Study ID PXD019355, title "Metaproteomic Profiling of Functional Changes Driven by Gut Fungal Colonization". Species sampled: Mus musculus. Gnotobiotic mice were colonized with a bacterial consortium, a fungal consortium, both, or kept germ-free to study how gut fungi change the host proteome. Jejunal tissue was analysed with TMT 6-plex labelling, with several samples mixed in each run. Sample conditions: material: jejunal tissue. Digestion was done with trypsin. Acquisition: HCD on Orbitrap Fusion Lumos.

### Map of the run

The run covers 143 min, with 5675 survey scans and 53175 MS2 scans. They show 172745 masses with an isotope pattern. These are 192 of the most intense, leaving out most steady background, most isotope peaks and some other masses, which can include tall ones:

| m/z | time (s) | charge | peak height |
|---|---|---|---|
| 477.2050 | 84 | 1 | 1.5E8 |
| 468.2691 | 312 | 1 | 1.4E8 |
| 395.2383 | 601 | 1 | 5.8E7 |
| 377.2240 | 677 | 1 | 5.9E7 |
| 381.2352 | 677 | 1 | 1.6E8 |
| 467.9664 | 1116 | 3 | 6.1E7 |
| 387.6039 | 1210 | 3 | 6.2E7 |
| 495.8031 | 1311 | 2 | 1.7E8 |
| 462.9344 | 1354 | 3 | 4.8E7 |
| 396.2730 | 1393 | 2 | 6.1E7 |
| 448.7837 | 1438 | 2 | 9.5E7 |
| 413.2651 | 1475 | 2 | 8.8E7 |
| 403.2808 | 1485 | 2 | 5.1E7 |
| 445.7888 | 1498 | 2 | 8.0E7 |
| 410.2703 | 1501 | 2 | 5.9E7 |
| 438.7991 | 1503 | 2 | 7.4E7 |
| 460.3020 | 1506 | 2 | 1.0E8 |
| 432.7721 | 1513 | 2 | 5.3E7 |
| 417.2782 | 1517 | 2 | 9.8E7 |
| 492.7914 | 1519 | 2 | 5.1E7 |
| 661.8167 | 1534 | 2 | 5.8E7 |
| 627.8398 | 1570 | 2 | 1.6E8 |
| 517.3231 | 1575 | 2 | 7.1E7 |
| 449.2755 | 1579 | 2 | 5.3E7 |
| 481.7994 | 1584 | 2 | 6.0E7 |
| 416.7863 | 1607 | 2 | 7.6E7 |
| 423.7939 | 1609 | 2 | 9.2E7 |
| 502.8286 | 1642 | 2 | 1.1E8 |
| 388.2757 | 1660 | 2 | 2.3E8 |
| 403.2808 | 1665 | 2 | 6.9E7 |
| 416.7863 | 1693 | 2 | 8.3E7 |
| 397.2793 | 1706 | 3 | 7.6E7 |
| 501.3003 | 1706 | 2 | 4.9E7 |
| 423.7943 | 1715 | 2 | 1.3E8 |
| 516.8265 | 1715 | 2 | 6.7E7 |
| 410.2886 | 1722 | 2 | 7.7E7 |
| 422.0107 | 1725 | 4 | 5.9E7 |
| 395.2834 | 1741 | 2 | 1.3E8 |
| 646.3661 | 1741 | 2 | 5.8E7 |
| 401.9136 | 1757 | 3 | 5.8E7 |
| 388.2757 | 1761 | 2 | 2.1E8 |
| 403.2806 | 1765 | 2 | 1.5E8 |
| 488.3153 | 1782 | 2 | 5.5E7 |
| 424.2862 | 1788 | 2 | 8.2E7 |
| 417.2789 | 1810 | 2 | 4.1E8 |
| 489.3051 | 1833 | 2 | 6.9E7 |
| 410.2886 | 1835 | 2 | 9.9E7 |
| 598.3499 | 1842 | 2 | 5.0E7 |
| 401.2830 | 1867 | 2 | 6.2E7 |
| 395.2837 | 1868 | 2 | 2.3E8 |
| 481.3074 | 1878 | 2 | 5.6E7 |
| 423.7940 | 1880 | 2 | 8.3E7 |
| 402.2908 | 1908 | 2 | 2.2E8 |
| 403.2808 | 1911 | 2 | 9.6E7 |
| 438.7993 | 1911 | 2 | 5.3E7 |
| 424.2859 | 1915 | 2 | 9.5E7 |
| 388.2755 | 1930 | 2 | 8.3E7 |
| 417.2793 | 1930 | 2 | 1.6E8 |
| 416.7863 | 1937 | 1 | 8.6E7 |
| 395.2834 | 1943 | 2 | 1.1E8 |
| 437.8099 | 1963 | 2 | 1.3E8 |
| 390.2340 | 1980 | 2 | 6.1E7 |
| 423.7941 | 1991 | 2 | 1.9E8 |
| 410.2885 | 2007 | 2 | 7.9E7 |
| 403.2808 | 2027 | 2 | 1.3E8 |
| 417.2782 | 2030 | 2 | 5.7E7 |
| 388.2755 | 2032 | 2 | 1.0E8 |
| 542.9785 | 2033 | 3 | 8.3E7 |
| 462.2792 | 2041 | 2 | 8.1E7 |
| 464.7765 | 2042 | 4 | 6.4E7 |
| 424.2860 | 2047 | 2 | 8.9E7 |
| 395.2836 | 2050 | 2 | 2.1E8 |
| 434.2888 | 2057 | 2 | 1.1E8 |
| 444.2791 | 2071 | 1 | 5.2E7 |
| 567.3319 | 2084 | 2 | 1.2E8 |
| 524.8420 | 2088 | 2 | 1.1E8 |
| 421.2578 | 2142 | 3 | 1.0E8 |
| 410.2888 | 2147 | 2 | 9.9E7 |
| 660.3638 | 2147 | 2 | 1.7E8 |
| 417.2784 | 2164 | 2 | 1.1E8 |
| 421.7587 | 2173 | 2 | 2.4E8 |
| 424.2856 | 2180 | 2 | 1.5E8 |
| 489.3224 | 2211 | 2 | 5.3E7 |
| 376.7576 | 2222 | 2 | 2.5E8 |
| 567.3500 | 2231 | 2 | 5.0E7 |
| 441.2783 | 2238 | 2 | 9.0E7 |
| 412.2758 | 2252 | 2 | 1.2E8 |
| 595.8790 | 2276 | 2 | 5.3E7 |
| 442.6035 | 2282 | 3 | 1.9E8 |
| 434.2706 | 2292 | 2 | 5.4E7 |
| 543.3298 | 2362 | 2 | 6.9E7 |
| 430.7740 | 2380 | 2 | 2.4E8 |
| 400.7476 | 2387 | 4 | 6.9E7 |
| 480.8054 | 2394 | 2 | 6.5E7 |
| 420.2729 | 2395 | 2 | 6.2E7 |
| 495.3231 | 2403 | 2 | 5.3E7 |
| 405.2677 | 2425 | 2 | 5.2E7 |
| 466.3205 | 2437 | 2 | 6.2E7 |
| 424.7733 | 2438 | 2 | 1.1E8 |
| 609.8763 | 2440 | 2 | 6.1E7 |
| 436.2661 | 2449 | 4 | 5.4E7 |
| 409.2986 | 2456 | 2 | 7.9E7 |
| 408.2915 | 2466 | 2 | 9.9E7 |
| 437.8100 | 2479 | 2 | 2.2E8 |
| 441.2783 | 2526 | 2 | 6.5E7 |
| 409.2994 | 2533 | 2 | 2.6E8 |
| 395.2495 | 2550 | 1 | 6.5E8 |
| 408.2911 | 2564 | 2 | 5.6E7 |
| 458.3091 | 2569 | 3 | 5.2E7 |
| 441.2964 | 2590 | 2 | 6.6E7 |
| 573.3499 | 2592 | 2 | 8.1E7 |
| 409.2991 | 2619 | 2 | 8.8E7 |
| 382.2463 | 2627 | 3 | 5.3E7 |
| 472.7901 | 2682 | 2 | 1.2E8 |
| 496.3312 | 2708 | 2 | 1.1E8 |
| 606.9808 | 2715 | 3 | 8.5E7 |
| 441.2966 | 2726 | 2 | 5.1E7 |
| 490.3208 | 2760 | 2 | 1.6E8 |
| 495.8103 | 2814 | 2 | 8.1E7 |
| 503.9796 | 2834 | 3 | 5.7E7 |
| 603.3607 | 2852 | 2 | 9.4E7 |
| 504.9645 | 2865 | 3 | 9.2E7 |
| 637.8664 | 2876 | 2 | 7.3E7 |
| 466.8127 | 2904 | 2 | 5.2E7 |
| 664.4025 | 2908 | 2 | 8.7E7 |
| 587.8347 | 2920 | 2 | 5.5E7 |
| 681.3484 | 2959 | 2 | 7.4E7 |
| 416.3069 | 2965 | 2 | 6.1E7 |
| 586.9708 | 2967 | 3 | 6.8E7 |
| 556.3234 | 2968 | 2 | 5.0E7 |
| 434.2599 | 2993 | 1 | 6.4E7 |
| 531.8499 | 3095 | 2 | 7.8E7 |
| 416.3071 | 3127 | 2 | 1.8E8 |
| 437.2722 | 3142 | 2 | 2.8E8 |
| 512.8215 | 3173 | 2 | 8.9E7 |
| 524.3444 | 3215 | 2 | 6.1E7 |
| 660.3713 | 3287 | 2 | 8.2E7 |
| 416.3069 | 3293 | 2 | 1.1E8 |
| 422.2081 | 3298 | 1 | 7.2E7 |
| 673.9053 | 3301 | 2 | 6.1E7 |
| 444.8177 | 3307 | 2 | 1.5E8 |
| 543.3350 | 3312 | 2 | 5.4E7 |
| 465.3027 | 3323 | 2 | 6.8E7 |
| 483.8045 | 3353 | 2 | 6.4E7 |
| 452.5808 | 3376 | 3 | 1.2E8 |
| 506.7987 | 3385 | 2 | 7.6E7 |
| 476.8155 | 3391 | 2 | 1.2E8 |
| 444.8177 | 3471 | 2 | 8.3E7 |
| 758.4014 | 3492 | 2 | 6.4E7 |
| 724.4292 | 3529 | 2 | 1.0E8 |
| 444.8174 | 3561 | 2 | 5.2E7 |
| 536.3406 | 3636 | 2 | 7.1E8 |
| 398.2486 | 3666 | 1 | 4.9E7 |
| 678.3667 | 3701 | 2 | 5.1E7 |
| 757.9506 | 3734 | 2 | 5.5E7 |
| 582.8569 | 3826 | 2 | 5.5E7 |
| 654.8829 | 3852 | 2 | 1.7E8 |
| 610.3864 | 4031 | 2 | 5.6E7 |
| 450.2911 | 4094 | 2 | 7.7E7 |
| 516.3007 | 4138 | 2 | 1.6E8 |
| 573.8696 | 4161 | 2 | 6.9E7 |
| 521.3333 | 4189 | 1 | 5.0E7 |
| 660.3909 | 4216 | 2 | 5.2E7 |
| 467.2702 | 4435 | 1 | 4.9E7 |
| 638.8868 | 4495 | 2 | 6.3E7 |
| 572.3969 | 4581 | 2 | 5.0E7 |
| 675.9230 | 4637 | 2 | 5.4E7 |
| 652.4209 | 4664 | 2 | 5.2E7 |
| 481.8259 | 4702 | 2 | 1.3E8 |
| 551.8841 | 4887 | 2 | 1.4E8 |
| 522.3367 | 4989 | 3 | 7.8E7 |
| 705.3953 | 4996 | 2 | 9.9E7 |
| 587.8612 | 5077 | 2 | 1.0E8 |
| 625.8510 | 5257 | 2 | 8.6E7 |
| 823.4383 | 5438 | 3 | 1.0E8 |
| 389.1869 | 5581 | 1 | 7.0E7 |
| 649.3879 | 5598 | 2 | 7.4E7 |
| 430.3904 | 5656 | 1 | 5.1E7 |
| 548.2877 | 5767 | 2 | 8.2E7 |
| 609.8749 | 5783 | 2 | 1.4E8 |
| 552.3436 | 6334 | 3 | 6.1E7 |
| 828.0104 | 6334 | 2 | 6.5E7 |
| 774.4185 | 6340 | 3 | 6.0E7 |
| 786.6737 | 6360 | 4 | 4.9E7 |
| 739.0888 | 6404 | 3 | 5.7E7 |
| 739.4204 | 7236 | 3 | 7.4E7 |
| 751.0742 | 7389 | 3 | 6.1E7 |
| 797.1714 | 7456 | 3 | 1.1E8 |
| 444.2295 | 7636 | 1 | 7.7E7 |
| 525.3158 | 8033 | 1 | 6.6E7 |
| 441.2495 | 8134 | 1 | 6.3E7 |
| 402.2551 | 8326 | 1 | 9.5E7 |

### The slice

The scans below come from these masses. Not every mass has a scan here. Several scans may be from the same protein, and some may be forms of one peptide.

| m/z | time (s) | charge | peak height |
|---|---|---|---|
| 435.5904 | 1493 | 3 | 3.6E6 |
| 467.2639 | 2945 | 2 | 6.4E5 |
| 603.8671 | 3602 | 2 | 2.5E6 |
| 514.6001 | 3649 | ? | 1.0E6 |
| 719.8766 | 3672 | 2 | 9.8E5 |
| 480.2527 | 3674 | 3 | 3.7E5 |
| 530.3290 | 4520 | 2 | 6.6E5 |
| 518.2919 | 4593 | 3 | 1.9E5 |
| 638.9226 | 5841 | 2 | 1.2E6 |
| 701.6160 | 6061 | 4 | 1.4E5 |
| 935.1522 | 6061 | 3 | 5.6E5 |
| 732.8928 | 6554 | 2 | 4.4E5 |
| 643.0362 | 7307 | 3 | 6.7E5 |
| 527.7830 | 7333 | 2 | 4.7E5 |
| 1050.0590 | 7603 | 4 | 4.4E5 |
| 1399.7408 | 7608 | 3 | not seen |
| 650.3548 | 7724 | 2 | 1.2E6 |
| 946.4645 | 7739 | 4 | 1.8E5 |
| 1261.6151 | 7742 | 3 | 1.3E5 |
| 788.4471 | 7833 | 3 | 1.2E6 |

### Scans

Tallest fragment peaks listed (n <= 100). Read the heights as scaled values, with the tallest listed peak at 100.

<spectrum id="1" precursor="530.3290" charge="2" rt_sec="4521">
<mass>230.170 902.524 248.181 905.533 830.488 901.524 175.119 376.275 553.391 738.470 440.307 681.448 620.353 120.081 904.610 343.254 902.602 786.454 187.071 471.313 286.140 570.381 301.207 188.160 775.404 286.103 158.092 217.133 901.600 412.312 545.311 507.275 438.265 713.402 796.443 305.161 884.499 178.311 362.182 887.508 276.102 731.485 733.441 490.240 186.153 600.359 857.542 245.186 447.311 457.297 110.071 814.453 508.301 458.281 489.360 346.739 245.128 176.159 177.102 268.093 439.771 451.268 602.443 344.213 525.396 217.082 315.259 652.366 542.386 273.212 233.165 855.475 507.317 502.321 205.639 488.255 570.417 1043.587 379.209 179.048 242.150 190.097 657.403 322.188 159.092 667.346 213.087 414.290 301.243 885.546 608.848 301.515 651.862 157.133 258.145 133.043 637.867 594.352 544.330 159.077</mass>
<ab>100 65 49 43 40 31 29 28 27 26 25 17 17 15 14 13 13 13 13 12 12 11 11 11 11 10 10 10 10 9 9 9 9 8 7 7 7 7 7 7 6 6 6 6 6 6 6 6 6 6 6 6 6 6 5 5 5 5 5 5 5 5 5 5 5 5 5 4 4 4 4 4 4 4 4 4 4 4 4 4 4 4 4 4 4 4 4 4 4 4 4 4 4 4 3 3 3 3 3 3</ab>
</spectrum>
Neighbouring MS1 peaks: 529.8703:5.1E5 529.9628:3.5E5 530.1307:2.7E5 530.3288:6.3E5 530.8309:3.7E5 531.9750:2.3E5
Proposed peptide: [TMT6plex]-PILQGFR, probability 0.99
Source protein: Xanthine dehydrogenase/oxidase (Xdh, Q00519)
Assigned peaks: cleaved tag = 230.170, y1 = 175.119, b3 = 553.391, b5 = 738.470, b2 = 440.307, b4 = 681.448, y5 = 620.353, Imm-F = 120.081, y1-NH3 = 158.092, a2 = 412.312, y2-NH3 = 305.161, y3-NH3 = 362.182, y6 = 733.441, y4-NH3 = 490.240, a6 = 857.542, a3 = 525.396, y3 = 379.209, y2 = 322.188, b6 = 885.546

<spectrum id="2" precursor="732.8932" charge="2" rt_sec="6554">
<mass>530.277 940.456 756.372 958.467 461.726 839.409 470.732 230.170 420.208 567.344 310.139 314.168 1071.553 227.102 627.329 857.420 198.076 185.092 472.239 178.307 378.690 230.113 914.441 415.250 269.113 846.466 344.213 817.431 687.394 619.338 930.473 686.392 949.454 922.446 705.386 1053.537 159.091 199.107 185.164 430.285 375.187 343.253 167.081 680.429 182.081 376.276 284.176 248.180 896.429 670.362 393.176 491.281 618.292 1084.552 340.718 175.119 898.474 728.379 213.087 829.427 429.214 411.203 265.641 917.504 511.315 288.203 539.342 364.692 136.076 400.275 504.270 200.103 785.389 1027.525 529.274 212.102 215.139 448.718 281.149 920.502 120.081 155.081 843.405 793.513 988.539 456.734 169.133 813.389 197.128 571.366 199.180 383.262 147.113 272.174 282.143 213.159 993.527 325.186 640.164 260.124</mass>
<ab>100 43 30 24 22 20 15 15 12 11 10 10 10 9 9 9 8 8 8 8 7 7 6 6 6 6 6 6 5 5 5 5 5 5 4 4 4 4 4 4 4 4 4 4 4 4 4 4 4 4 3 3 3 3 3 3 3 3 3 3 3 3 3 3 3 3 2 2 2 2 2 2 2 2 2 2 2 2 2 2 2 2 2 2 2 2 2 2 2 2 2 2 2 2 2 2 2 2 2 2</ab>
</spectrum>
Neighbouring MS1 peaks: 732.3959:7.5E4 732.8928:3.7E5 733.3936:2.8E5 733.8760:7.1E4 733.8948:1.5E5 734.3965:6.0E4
Proposed peptide: [TMT6plex]-NADPETTLLVY, probability 0.99
Source protein: Xanthine dehydrogenase/oxidase (Xdh, Q00519)
Assigned peaks: b3 = 530.277, b7-H2O = 940.456, b5 = 756.372, b7 = 958.467, b6-H2O = 839.409, cleaved tag = 230.170, b8 = 1071.553, internal PE = 227.102, b4 = 627.329, b6 = 857.420, internal DP-CO = 185.092, b2 = 415.250, b1 = 344.213, a7 = 930.473, b8-H2O = 1053.537, internal PE-CO = 199.107, internal LV-CO = 185.164, y1 = 182.081, a5 = 728.379, internal DP = 213.087, a6 = 829.427, y8-H2O = 917.504, Imm-Y = 136.076, internal TL = 215.139, y2 = 281.149, internal TL-H2O = 197.128, internal LV = 213.159

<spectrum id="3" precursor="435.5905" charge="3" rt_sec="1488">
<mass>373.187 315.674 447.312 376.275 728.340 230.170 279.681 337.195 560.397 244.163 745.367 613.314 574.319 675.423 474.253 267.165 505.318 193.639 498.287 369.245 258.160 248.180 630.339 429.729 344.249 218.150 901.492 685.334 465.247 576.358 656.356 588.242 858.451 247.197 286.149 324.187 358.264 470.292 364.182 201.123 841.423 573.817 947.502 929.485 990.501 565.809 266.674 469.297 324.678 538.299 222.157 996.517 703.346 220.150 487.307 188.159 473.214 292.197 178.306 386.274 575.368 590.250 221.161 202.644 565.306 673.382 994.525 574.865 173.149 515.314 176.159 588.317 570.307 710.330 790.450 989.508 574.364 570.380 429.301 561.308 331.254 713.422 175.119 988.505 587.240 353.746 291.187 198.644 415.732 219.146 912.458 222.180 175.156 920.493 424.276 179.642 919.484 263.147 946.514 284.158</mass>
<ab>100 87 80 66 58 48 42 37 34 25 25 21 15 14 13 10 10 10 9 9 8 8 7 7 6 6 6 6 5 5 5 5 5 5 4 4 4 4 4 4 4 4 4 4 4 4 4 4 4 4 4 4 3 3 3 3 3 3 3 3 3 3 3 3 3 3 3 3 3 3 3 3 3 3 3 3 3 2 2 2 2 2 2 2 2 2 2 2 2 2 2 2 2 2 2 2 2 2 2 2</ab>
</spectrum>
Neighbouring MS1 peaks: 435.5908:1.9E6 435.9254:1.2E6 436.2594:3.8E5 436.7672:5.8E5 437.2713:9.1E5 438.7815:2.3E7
Proposed peptide: [TMT6plex]-REDDIAK[TMT6plex], probability 0.99
Source protein: Xanthine dehydrogenase/oxidase (Xdh, Q00519)
Assigned peaks: b4++ = 373.187, b3++ = 315.674, y2 = 447.312, y1 = 376.275, b4-NH3 = 728.340, cleaved tag = 230.170, y3 = 560.397, b4 = 745.367, b3-NH3 = 613.314, y4 = 675.423, b1++ = 193.639, b2-NH3 = 498.287, b2++ = 258.160, b3 = 630.339, b5++ = 429.729, a6 = 901.492, b6++ = 465.247, b5 = 858.451, y1-H2O = 358.264, b4-H2O++ = 364.182, b5-NH3 = 841.423, b6 = 929.485, b1 = 386.274, b2 = 515.314, y5 = 790.450, y2-H2O = 429.301, b6-NH3 = 912.458, y6 isotope = 920.493, y6 = 919.484

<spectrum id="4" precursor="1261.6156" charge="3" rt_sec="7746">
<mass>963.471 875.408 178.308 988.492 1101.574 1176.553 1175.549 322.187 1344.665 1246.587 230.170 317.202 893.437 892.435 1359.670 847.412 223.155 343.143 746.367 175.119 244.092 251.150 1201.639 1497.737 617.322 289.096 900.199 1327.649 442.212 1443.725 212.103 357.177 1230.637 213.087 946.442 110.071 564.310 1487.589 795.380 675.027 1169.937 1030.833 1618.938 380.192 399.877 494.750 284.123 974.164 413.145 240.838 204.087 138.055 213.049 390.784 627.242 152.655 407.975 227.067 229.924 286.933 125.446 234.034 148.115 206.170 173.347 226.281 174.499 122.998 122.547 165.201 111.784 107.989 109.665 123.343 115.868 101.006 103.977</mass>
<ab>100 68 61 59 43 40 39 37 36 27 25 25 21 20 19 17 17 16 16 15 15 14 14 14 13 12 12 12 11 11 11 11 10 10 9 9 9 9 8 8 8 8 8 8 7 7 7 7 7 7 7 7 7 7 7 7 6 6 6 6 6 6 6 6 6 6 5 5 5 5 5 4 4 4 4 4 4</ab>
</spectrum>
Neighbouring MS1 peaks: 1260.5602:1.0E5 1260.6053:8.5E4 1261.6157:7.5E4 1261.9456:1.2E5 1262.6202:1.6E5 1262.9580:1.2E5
Proposed peptide: [TMT6plex]-SWNEELLQDVC[Carbamidomethyl]AGLAEELHLAPDAPGGMVEFR, probability 0.99
Source protein: Xanthine dehydrogenase/oxidase (Xdh, Q00519)
Assigned peaks: y9 = 963.471, b5 = 875.408, b6 = 988.492, b7 = 1101.574, y11 isotope = 1176.553, y11 = 1175.549, y2 = 322.187, b9 = 1344.665, y12 = 1246.587, cleaved tag = 230.170, b1 = 317.202, y8 isotope = 893.437, y8 = 892.435, y13 = 1359.670, a5 = 847.412, internal LH-CO = 223.155, internal PGGM = 343.143, b4 = 746.367, y1 = 175.119, internal NE = 244.092, internal LH = 251.150, b3 = 617.322, internal C[Carbamidomethyl]AG = 289.096, internal PGGMV = 442.212, b10 = 1443.725, internal PGG = 212.103, internal LQD = 357.177, internal PD = 213.087, y9-NH3 = 946.442, Imm-H = 110.071, y7 = 795.380, internal ELH = 380.192, internal APD = 284.123

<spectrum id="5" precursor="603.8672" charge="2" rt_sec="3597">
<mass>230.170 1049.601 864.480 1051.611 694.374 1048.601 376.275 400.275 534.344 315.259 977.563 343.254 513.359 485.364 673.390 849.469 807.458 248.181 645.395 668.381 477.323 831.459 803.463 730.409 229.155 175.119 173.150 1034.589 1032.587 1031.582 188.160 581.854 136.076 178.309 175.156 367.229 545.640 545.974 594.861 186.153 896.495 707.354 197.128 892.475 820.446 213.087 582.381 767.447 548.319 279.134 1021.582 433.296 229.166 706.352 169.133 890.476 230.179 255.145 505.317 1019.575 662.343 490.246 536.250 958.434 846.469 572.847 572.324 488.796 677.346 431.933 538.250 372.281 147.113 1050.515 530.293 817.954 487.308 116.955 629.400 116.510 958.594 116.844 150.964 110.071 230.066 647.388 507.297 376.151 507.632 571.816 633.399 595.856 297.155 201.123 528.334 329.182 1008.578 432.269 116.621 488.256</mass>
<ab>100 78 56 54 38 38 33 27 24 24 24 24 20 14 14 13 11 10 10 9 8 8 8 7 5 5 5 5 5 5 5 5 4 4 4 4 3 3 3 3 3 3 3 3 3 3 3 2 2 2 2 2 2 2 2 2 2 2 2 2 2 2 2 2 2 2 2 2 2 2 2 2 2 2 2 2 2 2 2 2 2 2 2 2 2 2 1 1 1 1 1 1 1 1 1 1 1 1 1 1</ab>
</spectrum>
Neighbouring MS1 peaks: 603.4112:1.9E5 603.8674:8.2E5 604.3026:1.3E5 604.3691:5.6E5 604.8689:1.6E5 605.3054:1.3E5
Proposed peptide: [TMT6plex]-LGLC[Carbamidomethyl]GTK[TMT6plex], probability 0.99
Source protein: Xanthine dehydrogenase/oxidase (Xdh, Q00519)
Assigned peaks: cleaved tag = 230.170, y6 = 864.480, y4 = 694.374, y1 = 376.275, b2 = 400.275, y3 = 534.344, a1 = 315.259, b1 = 343.254, b3 = 513.359, a3 = 485.364, b4 = 673.390, y5 = 807.458, a4 = 645.395, y2 = 477.323, b6 = 831.459, a6 = 803.463, b5 = 730.409, parent-H2O++ = 594.861, y6-H2O = 846.469, y4-NH3 = 677.346, a2 = 372.281

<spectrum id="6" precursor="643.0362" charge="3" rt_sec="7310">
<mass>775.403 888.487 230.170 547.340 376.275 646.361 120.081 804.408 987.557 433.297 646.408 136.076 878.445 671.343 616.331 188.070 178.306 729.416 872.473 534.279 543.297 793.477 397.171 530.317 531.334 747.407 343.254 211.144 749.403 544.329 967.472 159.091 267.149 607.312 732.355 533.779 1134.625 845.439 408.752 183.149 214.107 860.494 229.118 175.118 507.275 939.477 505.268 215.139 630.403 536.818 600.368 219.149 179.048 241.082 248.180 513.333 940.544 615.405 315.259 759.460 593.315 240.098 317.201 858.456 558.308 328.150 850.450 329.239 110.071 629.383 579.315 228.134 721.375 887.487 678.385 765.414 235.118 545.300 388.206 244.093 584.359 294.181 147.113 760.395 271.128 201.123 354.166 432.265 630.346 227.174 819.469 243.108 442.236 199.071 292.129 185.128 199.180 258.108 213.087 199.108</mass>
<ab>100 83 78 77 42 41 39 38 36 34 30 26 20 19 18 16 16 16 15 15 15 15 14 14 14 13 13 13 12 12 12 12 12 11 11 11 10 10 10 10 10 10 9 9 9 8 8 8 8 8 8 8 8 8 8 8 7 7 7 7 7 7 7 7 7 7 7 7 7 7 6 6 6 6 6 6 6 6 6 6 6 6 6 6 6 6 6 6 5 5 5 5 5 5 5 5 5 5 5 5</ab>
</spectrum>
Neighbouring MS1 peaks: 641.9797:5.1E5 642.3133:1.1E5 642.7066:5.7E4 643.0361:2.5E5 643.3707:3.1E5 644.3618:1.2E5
Proposed peptide: [TMT6plex]-TTVDELVFFVNGK[TMT6plex], probability 0.99
Source protein: Xanthine dehydrogenase/oxidase (Xdh, Q00519)
Assigned peaks: b5 = 775.403, b6 = 888.487, cleaved tag = 230.170, y3 = 547.340, y1 = 376.275, b4 = 646.361, Imm-F = 120.081, b7 = 987.557, y2 = 433.297, y4 = 646.408, y5 = 793.477, y3-NH3 = 530.317, b3 = 531.334, a5 = 747.407, b8 = 1134.625, a6 = 860.494, y6 = 940.544, y4-NH3 = 629.383, internal TV = 201.123, b2 = 432.265

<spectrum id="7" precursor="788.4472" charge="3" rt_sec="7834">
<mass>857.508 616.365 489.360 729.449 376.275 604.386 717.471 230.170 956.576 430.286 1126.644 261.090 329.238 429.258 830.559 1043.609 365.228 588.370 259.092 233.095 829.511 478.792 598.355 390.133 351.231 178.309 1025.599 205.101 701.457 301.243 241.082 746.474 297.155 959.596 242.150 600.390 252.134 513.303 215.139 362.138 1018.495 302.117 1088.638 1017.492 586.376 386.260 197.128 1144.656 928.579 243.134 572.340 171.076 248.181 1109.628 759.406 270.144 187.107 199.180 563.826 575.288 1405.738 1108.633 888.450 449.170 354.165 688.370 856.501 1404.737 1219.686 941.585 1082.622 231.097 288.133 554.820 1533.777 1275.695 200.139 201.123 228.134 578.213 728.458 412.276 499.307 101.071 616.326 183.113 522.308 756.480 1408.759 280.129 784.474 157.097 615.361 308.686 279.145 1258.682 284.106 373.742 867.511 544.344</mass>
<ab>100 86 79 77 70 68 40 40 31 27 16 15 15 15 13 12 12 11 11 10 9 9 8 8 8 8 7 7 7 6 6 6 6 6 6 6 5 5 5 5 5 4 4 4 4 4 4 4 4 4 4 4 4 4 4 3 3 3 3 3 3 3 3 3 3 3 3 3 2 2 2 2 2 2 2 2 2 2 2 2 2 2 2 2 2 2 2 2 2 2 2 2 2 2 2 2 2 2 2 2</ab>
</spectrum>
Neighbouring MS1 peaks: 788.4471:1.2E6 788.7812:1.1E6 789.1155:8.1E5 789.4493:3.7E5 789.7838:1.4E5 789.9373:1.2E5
Proposed peptide: [TMT6plex]-VTWIQVSTMEELLDLK[TMT6plex], probability 0.99
Source protein: Xanthine dehydrogenase/oxidase (Xdh, Q00519)
Assigned peaks: b5 = 857.508, b3 = 616.365, y2 = 489.360, b4 = 729.449, y1 = 376.275, y3 = 604.386, y4 = 717.471, cleaved tag = 230.170, b6 = 956.576, b2 = 430.286, b8-H2O = 1126.644, internal ME = 261.090, b1 = 329.238, y5 = 830.559, b7 = 1043.609, a3 = 588.370, internal EE = 259.092, internal TM = 233.095, a5 = 829.511, b3-H2O = 598.355, internal MEE = 390.133, b7-H2O = 1025.599, internal TM-CO = 205.101, a4 = 701.457, a1 = 301.243, internal EE-H2O = 241.082, y6 = 959.596, internal IQ = 242.150, internal EL-CO = 215.139, internal TME = 362.138, y7 = 1088.638, y3-H2O = 586.376, b8 = 1144.656, a6 = 928.579, internal EL = 243.134, internal VS = 187.107, b10 isotope = 1405.738, internal STME = 449.170, b10 = 1404.737, y8 = 1219.686, y6-H2O = 941.585, internal EE-CO = 231.097, internal TW = 288.133, b11 = 1533.777, b9 = 1275.695, internal QV-CO = 200.139, internal QV = 228.134, b2-H2O = 412.276, Imm-Q = 101.071

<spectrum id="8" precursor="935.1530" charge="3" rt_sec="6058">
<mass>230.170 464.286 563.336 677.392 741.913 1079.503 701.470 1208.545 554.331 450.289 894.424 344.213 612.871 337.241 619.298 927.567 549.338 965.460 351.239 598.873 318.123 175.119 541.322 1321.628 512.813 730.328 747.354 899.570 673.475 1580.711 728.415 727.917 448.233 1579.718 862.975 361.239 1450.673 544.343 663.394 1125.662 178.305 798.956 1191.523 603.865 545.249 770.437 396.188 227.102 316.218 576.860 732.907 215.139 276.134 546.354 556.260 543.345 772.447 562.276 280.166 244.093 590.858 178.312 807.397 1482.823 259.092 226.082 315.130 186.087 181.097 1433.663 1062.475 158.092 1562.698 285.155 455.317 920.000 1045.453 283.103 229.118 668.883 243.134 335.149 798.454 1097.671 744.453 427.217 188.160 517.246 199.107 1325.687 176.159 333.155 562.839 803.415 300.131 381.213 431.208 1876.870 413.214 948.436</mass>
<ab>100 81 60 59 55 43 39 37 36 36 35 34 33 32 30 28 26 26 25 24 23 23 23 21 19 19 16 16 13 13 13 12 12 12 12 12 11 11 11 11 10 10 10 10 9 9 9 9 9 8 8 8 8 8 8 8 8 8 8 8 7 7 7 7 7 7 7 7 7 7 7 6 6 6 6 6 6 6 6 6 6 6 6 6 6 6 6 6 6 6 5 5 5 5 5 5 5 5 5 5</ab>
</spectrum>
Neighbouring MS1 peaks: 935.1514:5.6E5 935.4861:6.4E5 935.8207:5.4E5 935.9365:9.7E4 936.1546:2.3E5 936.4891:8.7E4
Proposed peptide: [TMT6plex]-NK[TMT6plex]PEPTVEEIENAFQGNLC[Carbamidomethyl]R, probability 0.99
Source protein: Xanthine dehydrogenase/oxidase (Xdh, Q00519)
Assigned peaks: cleaved tag = 230.170, b4++ = 464.286, b6++ = 563.336, b8++ = 677.392, b9++ = 741.913, y9 = 1079.503, b2 = 701.470, y10 = 1208.545, b6-H2O++ = 554.331, y7 = 894.424, b1 = 344.213, b7++ = 612.871, y5 = 619.298, b4 = 927.567, y8 = 965.460, b2++ = 351.239, y2-NH3 = 318.123, y1 = 175.119, y11 = 1321.628, b5++ = 512.813, y6-NH3 = 730.328, y6 = 747.354, a4 = 899.570, a2 = 673.475, y13 isotope = 1580.711, y3 = 448.233, y13 = 1579.718, b11++ = 862.975, y12 = 1450.673, b6 = 1125.662, b10++ isotope = 798.956, y10-NH3 = 1191.523, b7-H2O++ = 603.865, y4-NH3 = 545.249, internal PE = 227.102, a1 = 316.218, b9-H2O++ = 732.907, internal EI-CO = 215.139, internal FQ = 276.134, internal PTVEE = 556.260, y4 = 562.276, internal EN = 244.093, b9 = 1482.823, internal EE = 259.092, internal EN-H2O = 226.082, internal ENA = 315.130, internal NA = 186.087, internal PT-H2O = 181.097, y9-NH3 = 1062.475, y1-NH3 = 158.092, y13-NH3 = 1562.698, internal GNL = 285.155, internal K[TMT6plex]P = 455.317, b12++ = 920.000, internal VE = 229.118, b8-NH3++ = 668.883, internal EI = 243.134, y2 = 335.149, b10++ = 798.454, a6 = 1097.671, internal EPTV = 427.217, internal PT = 199.107, internal NAF = 333.155, internal QGN = 300.131, y3-NH3 = 431.208, y16 = 1876.870, internal QGNL = 413.214, y8-NH3 = 948.436

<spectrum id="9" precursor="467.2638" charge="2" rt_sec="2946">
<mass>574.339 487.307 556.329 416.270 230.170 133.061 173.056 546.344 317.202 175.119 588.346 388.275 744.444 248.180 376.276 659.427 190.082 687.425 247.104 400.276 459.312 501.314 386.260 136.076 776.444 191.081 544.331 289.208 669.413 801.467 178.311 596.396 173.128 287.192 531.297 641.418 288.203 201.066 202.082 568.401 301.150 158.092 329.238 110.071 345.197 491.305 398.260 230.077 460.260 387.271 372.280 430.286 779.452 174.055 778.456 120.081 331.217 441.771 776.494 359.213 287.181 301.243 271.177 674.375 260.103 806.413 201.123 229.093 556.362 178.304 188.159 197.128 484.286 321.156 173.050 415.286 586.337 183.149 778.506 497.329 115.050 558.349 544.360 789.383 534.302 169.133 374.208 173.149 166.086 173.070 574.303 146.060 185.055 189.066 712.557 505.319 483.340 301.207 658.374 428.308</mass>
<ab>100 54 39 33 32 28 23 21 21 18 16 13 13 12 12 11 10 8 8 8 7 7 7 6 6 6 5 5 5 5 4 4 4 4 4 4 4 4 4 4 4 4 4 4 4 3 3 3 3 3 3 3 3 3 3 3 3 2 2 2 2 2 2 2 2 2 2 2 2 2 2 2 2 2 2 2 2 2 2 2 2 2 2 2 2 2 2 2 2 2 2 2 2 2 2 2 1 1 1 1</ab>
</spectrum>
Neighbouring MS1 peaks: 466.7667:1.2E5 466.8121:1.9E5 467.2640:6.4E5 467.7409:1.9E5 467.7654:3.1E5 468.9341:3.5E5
Proposed peptide: [TMT6plex]-SVASIGGN, probability 0.99
Source protein: Xanthine dehydrogenase/oxidase (Xdh, Q00519)
Assigned peaks: b4 = 574.339, b3 = 487.307, b4-H2O = 556.329, b2 = 416.270, cleaved tag = 230.170, y1 = 133.061, y2-NH3 = 173.056, a4 = 546.344, b1 = 317.202, a2 = 388.275, b6 = 744.444, a5 = 659.427, y2 = 190.082, b5 = 687.425, y3 = 247.104, a3 = 459.312, a1 = 289.208, b5-H2O = 669.413, b7 = 801.467, internal SI-CO = 173.128, b2-H2O = 398.260, y3-NH3 = 230.077, internal SI = 201.123, y3-H2O = 229.093, y1-H2O = 115.050

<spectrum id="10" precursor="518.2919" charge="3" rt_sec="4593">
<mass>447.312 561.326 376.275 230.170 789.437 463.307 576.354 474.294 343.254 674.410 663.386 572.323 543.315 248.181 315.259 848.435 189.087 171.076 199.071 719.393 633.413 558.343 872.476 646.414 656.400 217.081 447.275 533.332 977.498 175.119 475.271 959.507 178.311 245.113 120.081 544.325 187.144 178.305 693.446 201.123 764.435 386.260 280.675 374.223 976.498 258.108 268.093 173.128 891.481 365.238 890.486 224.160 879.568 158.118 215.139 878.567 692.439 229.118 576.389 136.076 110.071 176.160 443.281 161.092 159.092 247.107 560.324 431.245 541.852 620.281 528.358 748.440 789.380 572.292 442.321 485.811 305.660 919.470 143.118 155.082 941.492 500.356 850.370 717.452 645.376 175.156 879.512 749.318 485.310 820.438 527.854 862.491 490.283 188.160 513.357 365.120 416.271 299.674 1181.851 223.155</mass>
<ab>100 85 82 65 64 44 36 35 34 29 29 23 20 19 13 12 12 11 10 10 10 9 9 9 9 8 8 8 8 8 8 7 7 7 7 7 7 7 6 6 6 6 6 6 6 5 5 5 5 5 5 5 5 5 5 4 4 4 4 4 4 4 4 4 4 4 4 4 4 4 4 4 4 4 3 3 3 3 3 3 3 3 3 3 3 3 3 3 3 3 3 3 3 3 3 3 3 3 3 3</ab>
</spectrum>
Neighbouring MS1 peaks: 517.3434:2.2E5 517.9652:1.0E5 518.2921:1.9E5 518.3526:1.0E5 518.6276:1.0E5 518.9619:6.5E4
Proposed peptide: [TMT6plex]-IMSIDTSEAK[TMT6plex], probability 0.99
Source protein: Xanthine dehydrogenase/oxidase (Xdh, Q00519)
Assigned peaks: y2 = 447.312, b3 = 561.326, y1 = 376.275, cleaved tag = 230.170, b5 = 789.437, y3 = 576.354, b2 = 474.294, b1 = 343.254, b4 = 674.410, y4 = 663.386, b3-H2O = 543.315, a1 = 315.259, internal TS = 189.087, internal TS-H2O = 171.076, internal DT-H2O = 199.071, y3-H2O = 558.343, b6-H2O = 872.476, a4 = 646.414, b4-H2O = 656.400, internal DT = 217.081, a3 = 533.332, b7-H2O = 959.507, internal SI = 201.123, y5 = 764.435, internal SI-CO = 173.128, b6 isotope = 891.481, b6 = 890.486, y2++ = 224.160, internal ID = 229.118, internal TS-CO = 161.092, y4-H2O = 645.376, a6 = 862.491

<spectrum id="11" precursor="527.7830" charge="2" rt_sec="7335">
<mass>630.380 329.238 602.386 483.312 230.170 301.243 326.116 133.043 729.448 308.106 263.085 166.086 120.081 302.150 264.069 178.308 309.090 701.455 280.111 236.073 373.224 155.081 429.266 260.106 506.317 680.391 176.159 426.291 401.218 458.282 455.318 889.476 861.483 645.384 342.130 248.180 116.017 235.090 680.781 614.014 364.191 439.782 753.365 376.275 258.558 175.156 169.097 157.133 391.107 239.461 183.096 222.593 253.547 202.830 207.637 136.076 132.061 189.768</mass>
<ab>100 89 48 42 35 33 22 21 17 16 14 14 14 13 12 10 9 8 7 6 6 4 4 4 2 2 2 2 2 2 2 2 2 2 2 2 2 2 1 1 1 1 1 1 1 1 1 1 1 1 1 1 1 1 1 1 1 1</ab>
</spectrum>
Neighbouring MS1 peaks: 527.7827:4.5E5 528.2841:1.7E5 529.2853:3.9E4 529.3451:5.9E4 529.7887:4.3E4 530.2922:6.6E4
Proposed peptide: [TMT6plex]-VPGFVC[Carbamidomethyl]F, probability 0.98
Source protein: Xanthine dehydrogenase/oxidase (Xdh, Q00519)
Assigned peaks: b4 = 630.380, b1 = 329.238, a4 = 602.386, b3 = 483.312, cleaved tag = 230.170, a1 = 301.243, y2 = 326.116, Imm-C(cam) = 133.043, b5 = 729.448, y2-H2O = 308.106, y1 = 166.086, Imm-F = 120.081, internal PGF = 302.150, a5 = 701.455, internal PG = 155.081, internal VC[Carbamidomethyl] = 260.106, b2 = 426.291, internal PGFV = 401.218, a3 = 455.318, b6 = 889.476, a6 = 861.483

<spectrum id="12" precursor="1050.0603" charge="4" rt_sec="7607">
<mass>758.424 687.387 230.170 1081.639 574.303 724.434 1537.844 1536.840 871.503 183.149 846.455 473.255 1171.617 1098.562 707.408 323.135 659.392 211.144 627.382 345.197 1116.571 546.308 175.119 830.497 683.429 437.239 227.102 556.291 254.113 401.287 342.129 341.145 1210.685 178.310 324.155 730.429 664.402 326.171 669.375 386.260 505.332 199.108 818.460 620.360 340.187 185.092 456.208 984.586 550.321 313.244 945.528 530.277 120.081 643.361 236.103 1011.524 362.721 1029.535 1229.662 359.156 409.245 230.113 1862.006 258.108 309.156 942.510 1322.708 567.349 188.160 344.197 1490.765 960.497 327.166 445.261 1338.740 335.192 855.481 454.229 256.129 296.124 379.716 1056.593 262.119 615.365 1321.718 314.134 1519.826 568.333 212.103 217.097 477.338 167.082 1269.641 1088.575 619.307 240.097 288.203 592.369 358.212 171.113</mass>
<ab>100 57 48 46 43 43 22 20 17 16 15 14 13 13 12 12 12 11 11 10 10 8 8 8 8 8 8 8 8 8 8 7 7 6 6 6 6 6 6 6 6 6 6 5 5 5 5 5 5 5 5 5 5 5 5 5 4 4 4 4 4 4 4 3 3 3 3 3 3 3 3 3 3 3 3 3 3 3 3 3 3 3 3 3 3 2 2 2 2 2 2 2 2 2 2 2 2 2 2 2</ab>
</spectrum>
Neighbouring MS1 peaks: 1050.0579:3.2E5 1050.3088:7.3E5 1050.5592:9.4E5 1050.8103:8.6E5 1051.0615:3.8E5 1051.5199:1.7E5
Proposed peptide: [TMT6plex]-DQTIAPSSSLFNPEDFK[TMT6plex]PLDPTQEPIFPPELLR, probability 0.99
Source protein: Xanthine dehydrogenase/oxidase (Xdh, Q00519)
Assigned peaks: b5 = 758.424, b4 = 687.387, cleaved tag = 230.170, y9 = 1081.639, b3 = 574.303, y6 = 724.434, y13 isotope = 1537.844, y13 = 1536.840, y7 = 871.503, internal PL-CO = 183.149, internal PEDFK[TMT6plex] = 846.455, b2 = 473.255, b9-H2O = 1098.562, y6-NH3 = 707.408, internal NPE-H2O = 323.135, a4 = 659.392, internal PL = 211.144, y5 = 627.382, b1 = 345.197, b9 = 1116.571, a3 = 546.308, y1 = 175.119, internal K[TMT6plex]PLD = 683.429, internal PPEL = 437.239, internal PE = 227.102, b3-H2O = 556.291, y3 = 401.287, internal PED = 342.129, internal NPE = 341.145, y10 = 1210.685, internal PPE = 324.155, a5 = 730.429, internal PLD = 326.171, b4-H2O = 669.375, internal FK[TMT6plex] = 505.332, internal PT = 199.108, internal DFK[TMT6plex] = 620.360, internal EPI = 340.187, internal PS = 185.092, internal PTQE = 456.208, y8 = 984.586, internal PPELL = 550.321, Imm-F = 120.081, b8-H2O = 1011.524, y6++ = 362.721, b8 = 1029.535, b10 = 1229.662, internal TQE = 359.156, internal QT = 230.113, y16 = 1862.006, internal QE = 258.108, internal PTQ-H2O = 309.156, b7 = 942.510, b12 = 1490.765, internal PTQ = 327.166, a2 = 445.261, y11 = 1338.740, b6 = 855.481, internal APS = 256.129, internal DPT-H2O = 296.124, internal FN = 262.119, y11-NH3 = 1321.718, internal DPT = 314.134, y13-NH3 = 1519.826, internal NP = 212.103, internal FK[TMT6plex]-CO = 477.338, internal PS-H2O = 167.082, a9 = 1088.575, internal PSSSLF = 619.307, internal QE-H2O = 240.097, y2 = 288.203, internal PIF = 358.212, internal PT-CO = 171.113

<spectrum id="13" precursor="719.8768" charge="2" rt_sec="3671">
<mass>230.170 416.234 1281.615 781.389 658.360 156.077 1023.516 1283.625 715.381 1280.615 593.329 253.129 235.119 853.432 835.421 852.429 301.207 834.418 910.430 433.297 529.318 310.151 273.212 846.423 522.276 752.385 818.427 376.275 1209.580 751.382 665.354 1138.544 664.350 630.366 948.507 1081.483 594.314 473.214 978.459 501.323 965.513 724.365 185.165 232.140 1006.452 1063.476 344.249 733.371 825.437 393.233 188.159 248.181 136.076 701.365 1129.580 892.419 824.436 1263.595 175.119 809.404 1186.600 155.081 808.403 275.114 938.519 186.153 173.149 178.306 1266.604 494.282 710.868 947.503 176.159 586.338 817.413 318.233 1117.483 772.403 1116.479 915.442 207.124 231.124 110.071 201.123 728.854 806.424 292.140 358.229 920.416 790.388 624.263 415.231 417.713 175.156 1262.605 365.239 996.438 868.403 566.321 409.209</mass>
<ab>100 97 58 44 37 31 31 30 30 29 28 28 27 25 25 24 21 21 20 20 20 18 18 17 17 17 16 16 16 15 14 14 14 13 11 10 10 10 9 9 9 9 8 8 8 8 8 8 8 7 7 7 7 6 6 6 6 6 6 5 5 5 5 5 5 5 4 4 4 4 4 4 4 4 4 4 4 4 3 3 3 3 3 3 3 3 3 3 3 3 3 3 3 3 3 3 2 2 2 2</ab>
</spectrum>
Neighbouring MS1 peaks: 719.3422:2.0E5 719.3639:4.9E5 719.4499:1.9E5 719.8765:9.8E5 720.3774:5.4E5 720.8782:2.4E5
Proposed peptide: [TMT6plex]-ADLEGMC[Carbamidomethyl]GK[TMT6plex], probability 0.99
Source protein: Xanthine dehydrogenase/oxidase (Xdh, Q00519)
Assigned peaks: cleaved tag = 230.170, b2 = 416.234, y5 = 781.389, b4 = 658.360, y7 = 1023.516, b5 = 715.381, y3 = 593.329, b1 = 301.207, y6 = 910.430, y2 = 433.297, b3 = 529.318, a1 = 273.212, b6 = 846.423, a6 = 818.427, y1 = 376.275, y8 = 1138.544, a4 = 630.366, a7 = 978.459, a3 = 501.323, y4 = 724.365, b7 = 1006.452, b8 = 1063.476, y6-H2O = 892.419, parent-H2O++ = 710.868

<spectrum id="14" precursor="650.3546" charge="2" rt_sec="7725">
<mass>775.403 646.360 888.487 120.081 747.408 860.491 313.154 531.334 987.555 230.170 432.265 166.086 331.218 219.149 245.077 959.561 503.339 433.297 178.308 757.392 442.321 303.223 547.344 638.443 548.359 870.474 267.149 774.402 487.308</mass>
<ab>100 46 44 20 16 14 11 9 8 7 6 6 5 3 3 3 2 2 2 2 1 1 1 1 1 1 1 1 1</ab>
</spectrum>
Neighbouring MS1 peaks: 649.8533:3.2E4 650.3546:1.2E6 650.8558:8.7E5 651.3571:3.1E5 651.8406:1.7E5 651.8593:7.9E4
Against scan 6, the neutral mass is about 627.39 Da lighter. The peaks in common include scan 6's b2, b3, b4, b5, b6 and b7. Shifted by that mass: that scan's y5 to 166.086 (y1 here), y6 to 313.154 (y2 here).
Proposed peptide: [TMT6plex]-TTVDELVFF, probability 0.99
Source protein: Xanthine dehydrogenase/oxidase (Xdh, Q00519)
Assigned peaks: b5 = 775.403, b4 = 646.360, b6 = 888.487, Imm-F = 120.081, a5 = 747.408, a6 = 860.491, y2 = 313.154, b3 = 531.334, b7 = 987.555, cleaved tag = 230.170, b2 = 432.265, y1 = 166.086, b1 = 331.218, internal DE = 245.077, a7 = 959.561, a3 = 503.339, b5-H2O = 757.392, a1 = 303.223, b6-H2O = 870.474

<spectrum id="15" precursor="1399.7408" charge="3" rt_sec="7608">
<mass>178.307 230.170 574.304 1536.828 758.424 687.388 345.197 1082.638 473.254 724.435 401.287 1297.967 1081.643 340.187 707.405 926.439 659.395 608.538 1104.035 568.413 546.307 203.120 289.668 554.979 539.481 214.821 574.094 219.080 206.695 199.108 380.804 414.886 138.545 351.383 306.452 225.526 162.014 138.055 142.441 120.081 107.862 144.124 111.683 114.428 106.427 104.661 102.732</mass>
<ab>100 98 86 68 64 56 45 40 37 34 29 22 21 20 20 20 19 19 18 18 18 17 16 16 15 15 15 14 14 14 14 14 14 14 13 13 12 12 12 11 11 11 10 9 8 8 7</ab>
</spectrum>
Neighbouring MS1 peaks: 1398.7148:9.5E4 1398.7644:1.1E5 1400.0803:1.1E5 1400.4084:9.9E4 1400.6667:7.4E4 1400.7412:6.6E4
Same neutral mass as scan 12, in a different charge state and at about the same time. Shared peaks include scan 12's b1, b2, b3, b4, b5, y3, y6 and y9.
Proposed peptide: [TMT6plex]-DQTIAPSSSLFNPEDFK[TMT6plex]PLDPTQEPIFPPELLR, probability 0.90
Source protein: Xanthine dehydrogenase/oxidase (Xdh, Q00519)
Assigned peaks: cleaved tag = 230.170, b3 = 574.304, b5 = 758.424, b4 = 687.388, b1 = 345.197, b2 = 473.254, y6 = 724.435, y3 = 401.287, y9 = 1081.643, internal EPI = 340.187, y6-NH3 = 707.405, a4 = 659.395, a3 = 546.307, internal PT = 199.108, Imm-F = 120.081

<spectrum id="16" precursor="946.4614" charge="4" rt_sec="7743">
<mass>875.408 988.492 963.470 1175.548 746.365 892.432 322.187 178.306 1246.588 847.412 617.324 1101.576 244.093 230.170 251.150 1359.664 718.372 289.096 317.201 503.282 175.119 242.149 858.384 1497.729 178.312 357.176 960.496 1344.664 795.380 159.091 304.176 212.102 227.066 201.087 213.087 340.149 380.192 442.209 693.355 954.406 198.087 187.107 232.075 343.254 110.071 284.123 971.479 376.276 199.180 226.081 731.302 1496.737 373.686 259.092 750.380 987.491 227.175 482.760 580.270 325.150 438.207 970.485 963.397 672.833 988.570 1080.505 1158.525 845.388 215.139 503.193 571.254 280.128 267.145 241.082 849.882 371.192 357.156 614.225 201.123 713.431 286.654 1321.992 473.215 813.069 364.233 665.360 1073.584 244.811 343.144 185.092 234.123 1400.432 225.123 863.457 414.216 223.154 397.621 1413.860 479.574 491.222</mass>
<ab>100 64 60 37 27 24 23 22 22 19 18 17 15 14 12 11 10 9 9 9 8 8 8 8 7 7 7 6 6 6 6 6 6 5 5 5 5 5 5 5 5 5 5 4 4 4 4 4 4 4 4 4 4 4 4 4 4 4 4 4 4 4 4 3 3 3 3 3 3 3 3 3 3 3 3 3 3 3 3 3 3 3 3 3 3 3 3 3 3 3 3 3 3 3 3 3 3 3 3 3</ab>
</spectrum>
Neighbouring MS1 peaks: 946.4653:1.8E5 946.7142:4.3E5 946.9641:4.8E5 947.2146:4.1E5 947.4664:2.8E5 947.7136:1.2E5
Same neutral mass as scan 4, at another charge and at about the same time. The peaks in common include that scan's y1, y2, y7, y8, y9, y11, y12 and y13.
Proposed peptide: [TMT6plex]-SWNEELLQDVC[Carbamidomethyl]AGLAEELHLAPDAPGGMVEFR, probability 0.99
Source protein: Xanthine dehydrogenase/oxidase (Xdh, Q00519)
Assigned peaks: b5 = 875.408, b6 = 988.492, y9 = 963.470, y11 = 1175.548, b4 = 746.365, y8 = 892.432, y2 = 322.187, y12 = 1246.588, a5 = 847.412, b3 = 617.324, b7 = 1101.576, internal NE = 244.093, cleaved tag = 230.170, internal LH = 251.150, y13 = 1359.664, a4 = 718.372, internal C[Carbamidomethyl]AG = 289.096, b1 = 317.201, b2 = 503.282, y1 = 175.119, internal LQ = 242.149, b5-NH3 = 858.384, internal LQD = 357.176, a6 = 960.496, b9 = 1344.664, y7 = 795.380, Imm-W = 159.091, y2-H2O = 304.176, internal PGG = 212.102, internal AE = 201.087, internal PD = 213.087, internal ELH = 380.192, internal PGGMV = 442.209, internal C[Carbamidomethyl]A = 232.075, Imm-H = 110.071, internal APD = 284.123, internal LL-CO = 199.180, internal NE-H2O = 226.081, y14 = 1496.737, internal EE = 259.092, internal LL = 227.175, y8-NH3++ = 438.207, b6-H2O = 970.485, y11-NH3 = 1158.525, internal QDVC[Carbamidomethyl] = 503.193, internal PGGMVE = 571.254, internal EE-H2O = 241.082, internal GLAE = 371.192, internal LHL = 364.233, a7 = 1073.584, internal PGGM = 343.144, internal PD-CO = 185.092, internal LH-CO = 223.154

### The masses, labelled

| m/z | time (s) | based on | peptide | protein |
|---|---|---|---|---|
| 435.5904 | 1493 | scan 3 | [TMT6plex]-REDDIAK[TMT6plex] | Xdh |
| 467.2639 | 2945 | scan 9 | [TMT6plex]-SVASIGGN | Xdh |
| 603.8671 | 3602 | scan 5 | [TMT6plex]-LGLC[Carbamidomethyl]GTK[TMT6plex] | Xdh |
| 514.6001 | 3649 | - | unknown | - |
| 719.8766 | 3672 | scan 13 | [TMT6plex]-ADLEGMC[Carbamidomethyl]GK[TMT6plex] | Xdh |
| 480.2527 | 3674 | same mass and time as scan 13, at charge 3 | [TMT6plex]-ADLEGMC[Carbamidomethyl]GK[TMT6plex] | Xdh |
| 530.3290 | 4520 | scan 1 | [TMT6plex]-PILQGFR | Xdh |
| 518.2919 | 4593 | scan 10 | [TMT6plex]-IMSIDTSEAK[TMT6plex] | Xdh |
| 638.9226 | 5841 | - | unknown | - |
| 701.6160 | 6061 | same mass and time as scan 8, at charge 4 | [TMT6plex]-NK[TMT6plex]PEPTVEEIENAFQGNLC[Carbamidomethyl]R | Xdh |
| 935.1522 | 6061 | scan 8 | [TMT6plex]-NK[TMT6plex]PEPTVEEIENAFQGNLC[Carbamidomethyl]R | Xdh |
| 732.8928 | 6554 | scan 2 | [TMT6plex]-NADPETTLLVY | Xdh |
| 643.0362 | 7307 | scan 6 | [TMT6plex]-TTVDELVFFVNGK[TMT6plex] | Xdh |
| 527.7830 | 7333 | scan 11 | [TMT6plex]-VPGFVC[Carbamidomethyl]F | Xdh |
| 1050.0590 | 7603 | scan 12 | [TMT6plex]-DQTIAPSSSLFNPEDFK[TMT6plex]PLDPTQEPIFPPELLR | Xdh |
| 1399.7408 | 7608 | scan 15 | [TMT6plex]-DQTIAPSSSLFNPEDFK[TMT6plex]PLDPTQEPIFPPELLR | Xdh |
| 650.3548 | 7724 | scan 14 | [TMT6plex]-TTVDELVFF | Xdh |
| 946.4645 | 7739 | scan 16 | [TMT6plex]-SWNEELLQDVC[Carbamidomethyl]AGLAEELHLAPDAPGGMVEFR | Xdh |
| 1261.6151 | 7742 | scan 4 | [TMT6plex]-SWNEELLQDVC[Carbamidomethyl]AGLAEELHLAPDAPGGMVEFR | Xdh |
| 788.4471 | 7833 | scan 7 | [TMT6plex]-VTWIQVSTMEELLDLK[TMT6plex] | Xdh |

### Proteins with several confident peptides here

- Scans 1, 2, 3, 4, 5, 6, 7, 8, 9, 10, 11, 12, 13, 14, 15 and 16: 14 peptides of Xanthine dehydrogenase/oxidase (Xdh, Q00519). These scans cover residues 4-16, 22-32, 37-43, 132-151, 157-163, 188-220, 236-251, 346-353, 429-435, 479-510, 532-540, 620-629 and 631-637 of its 1335 residues.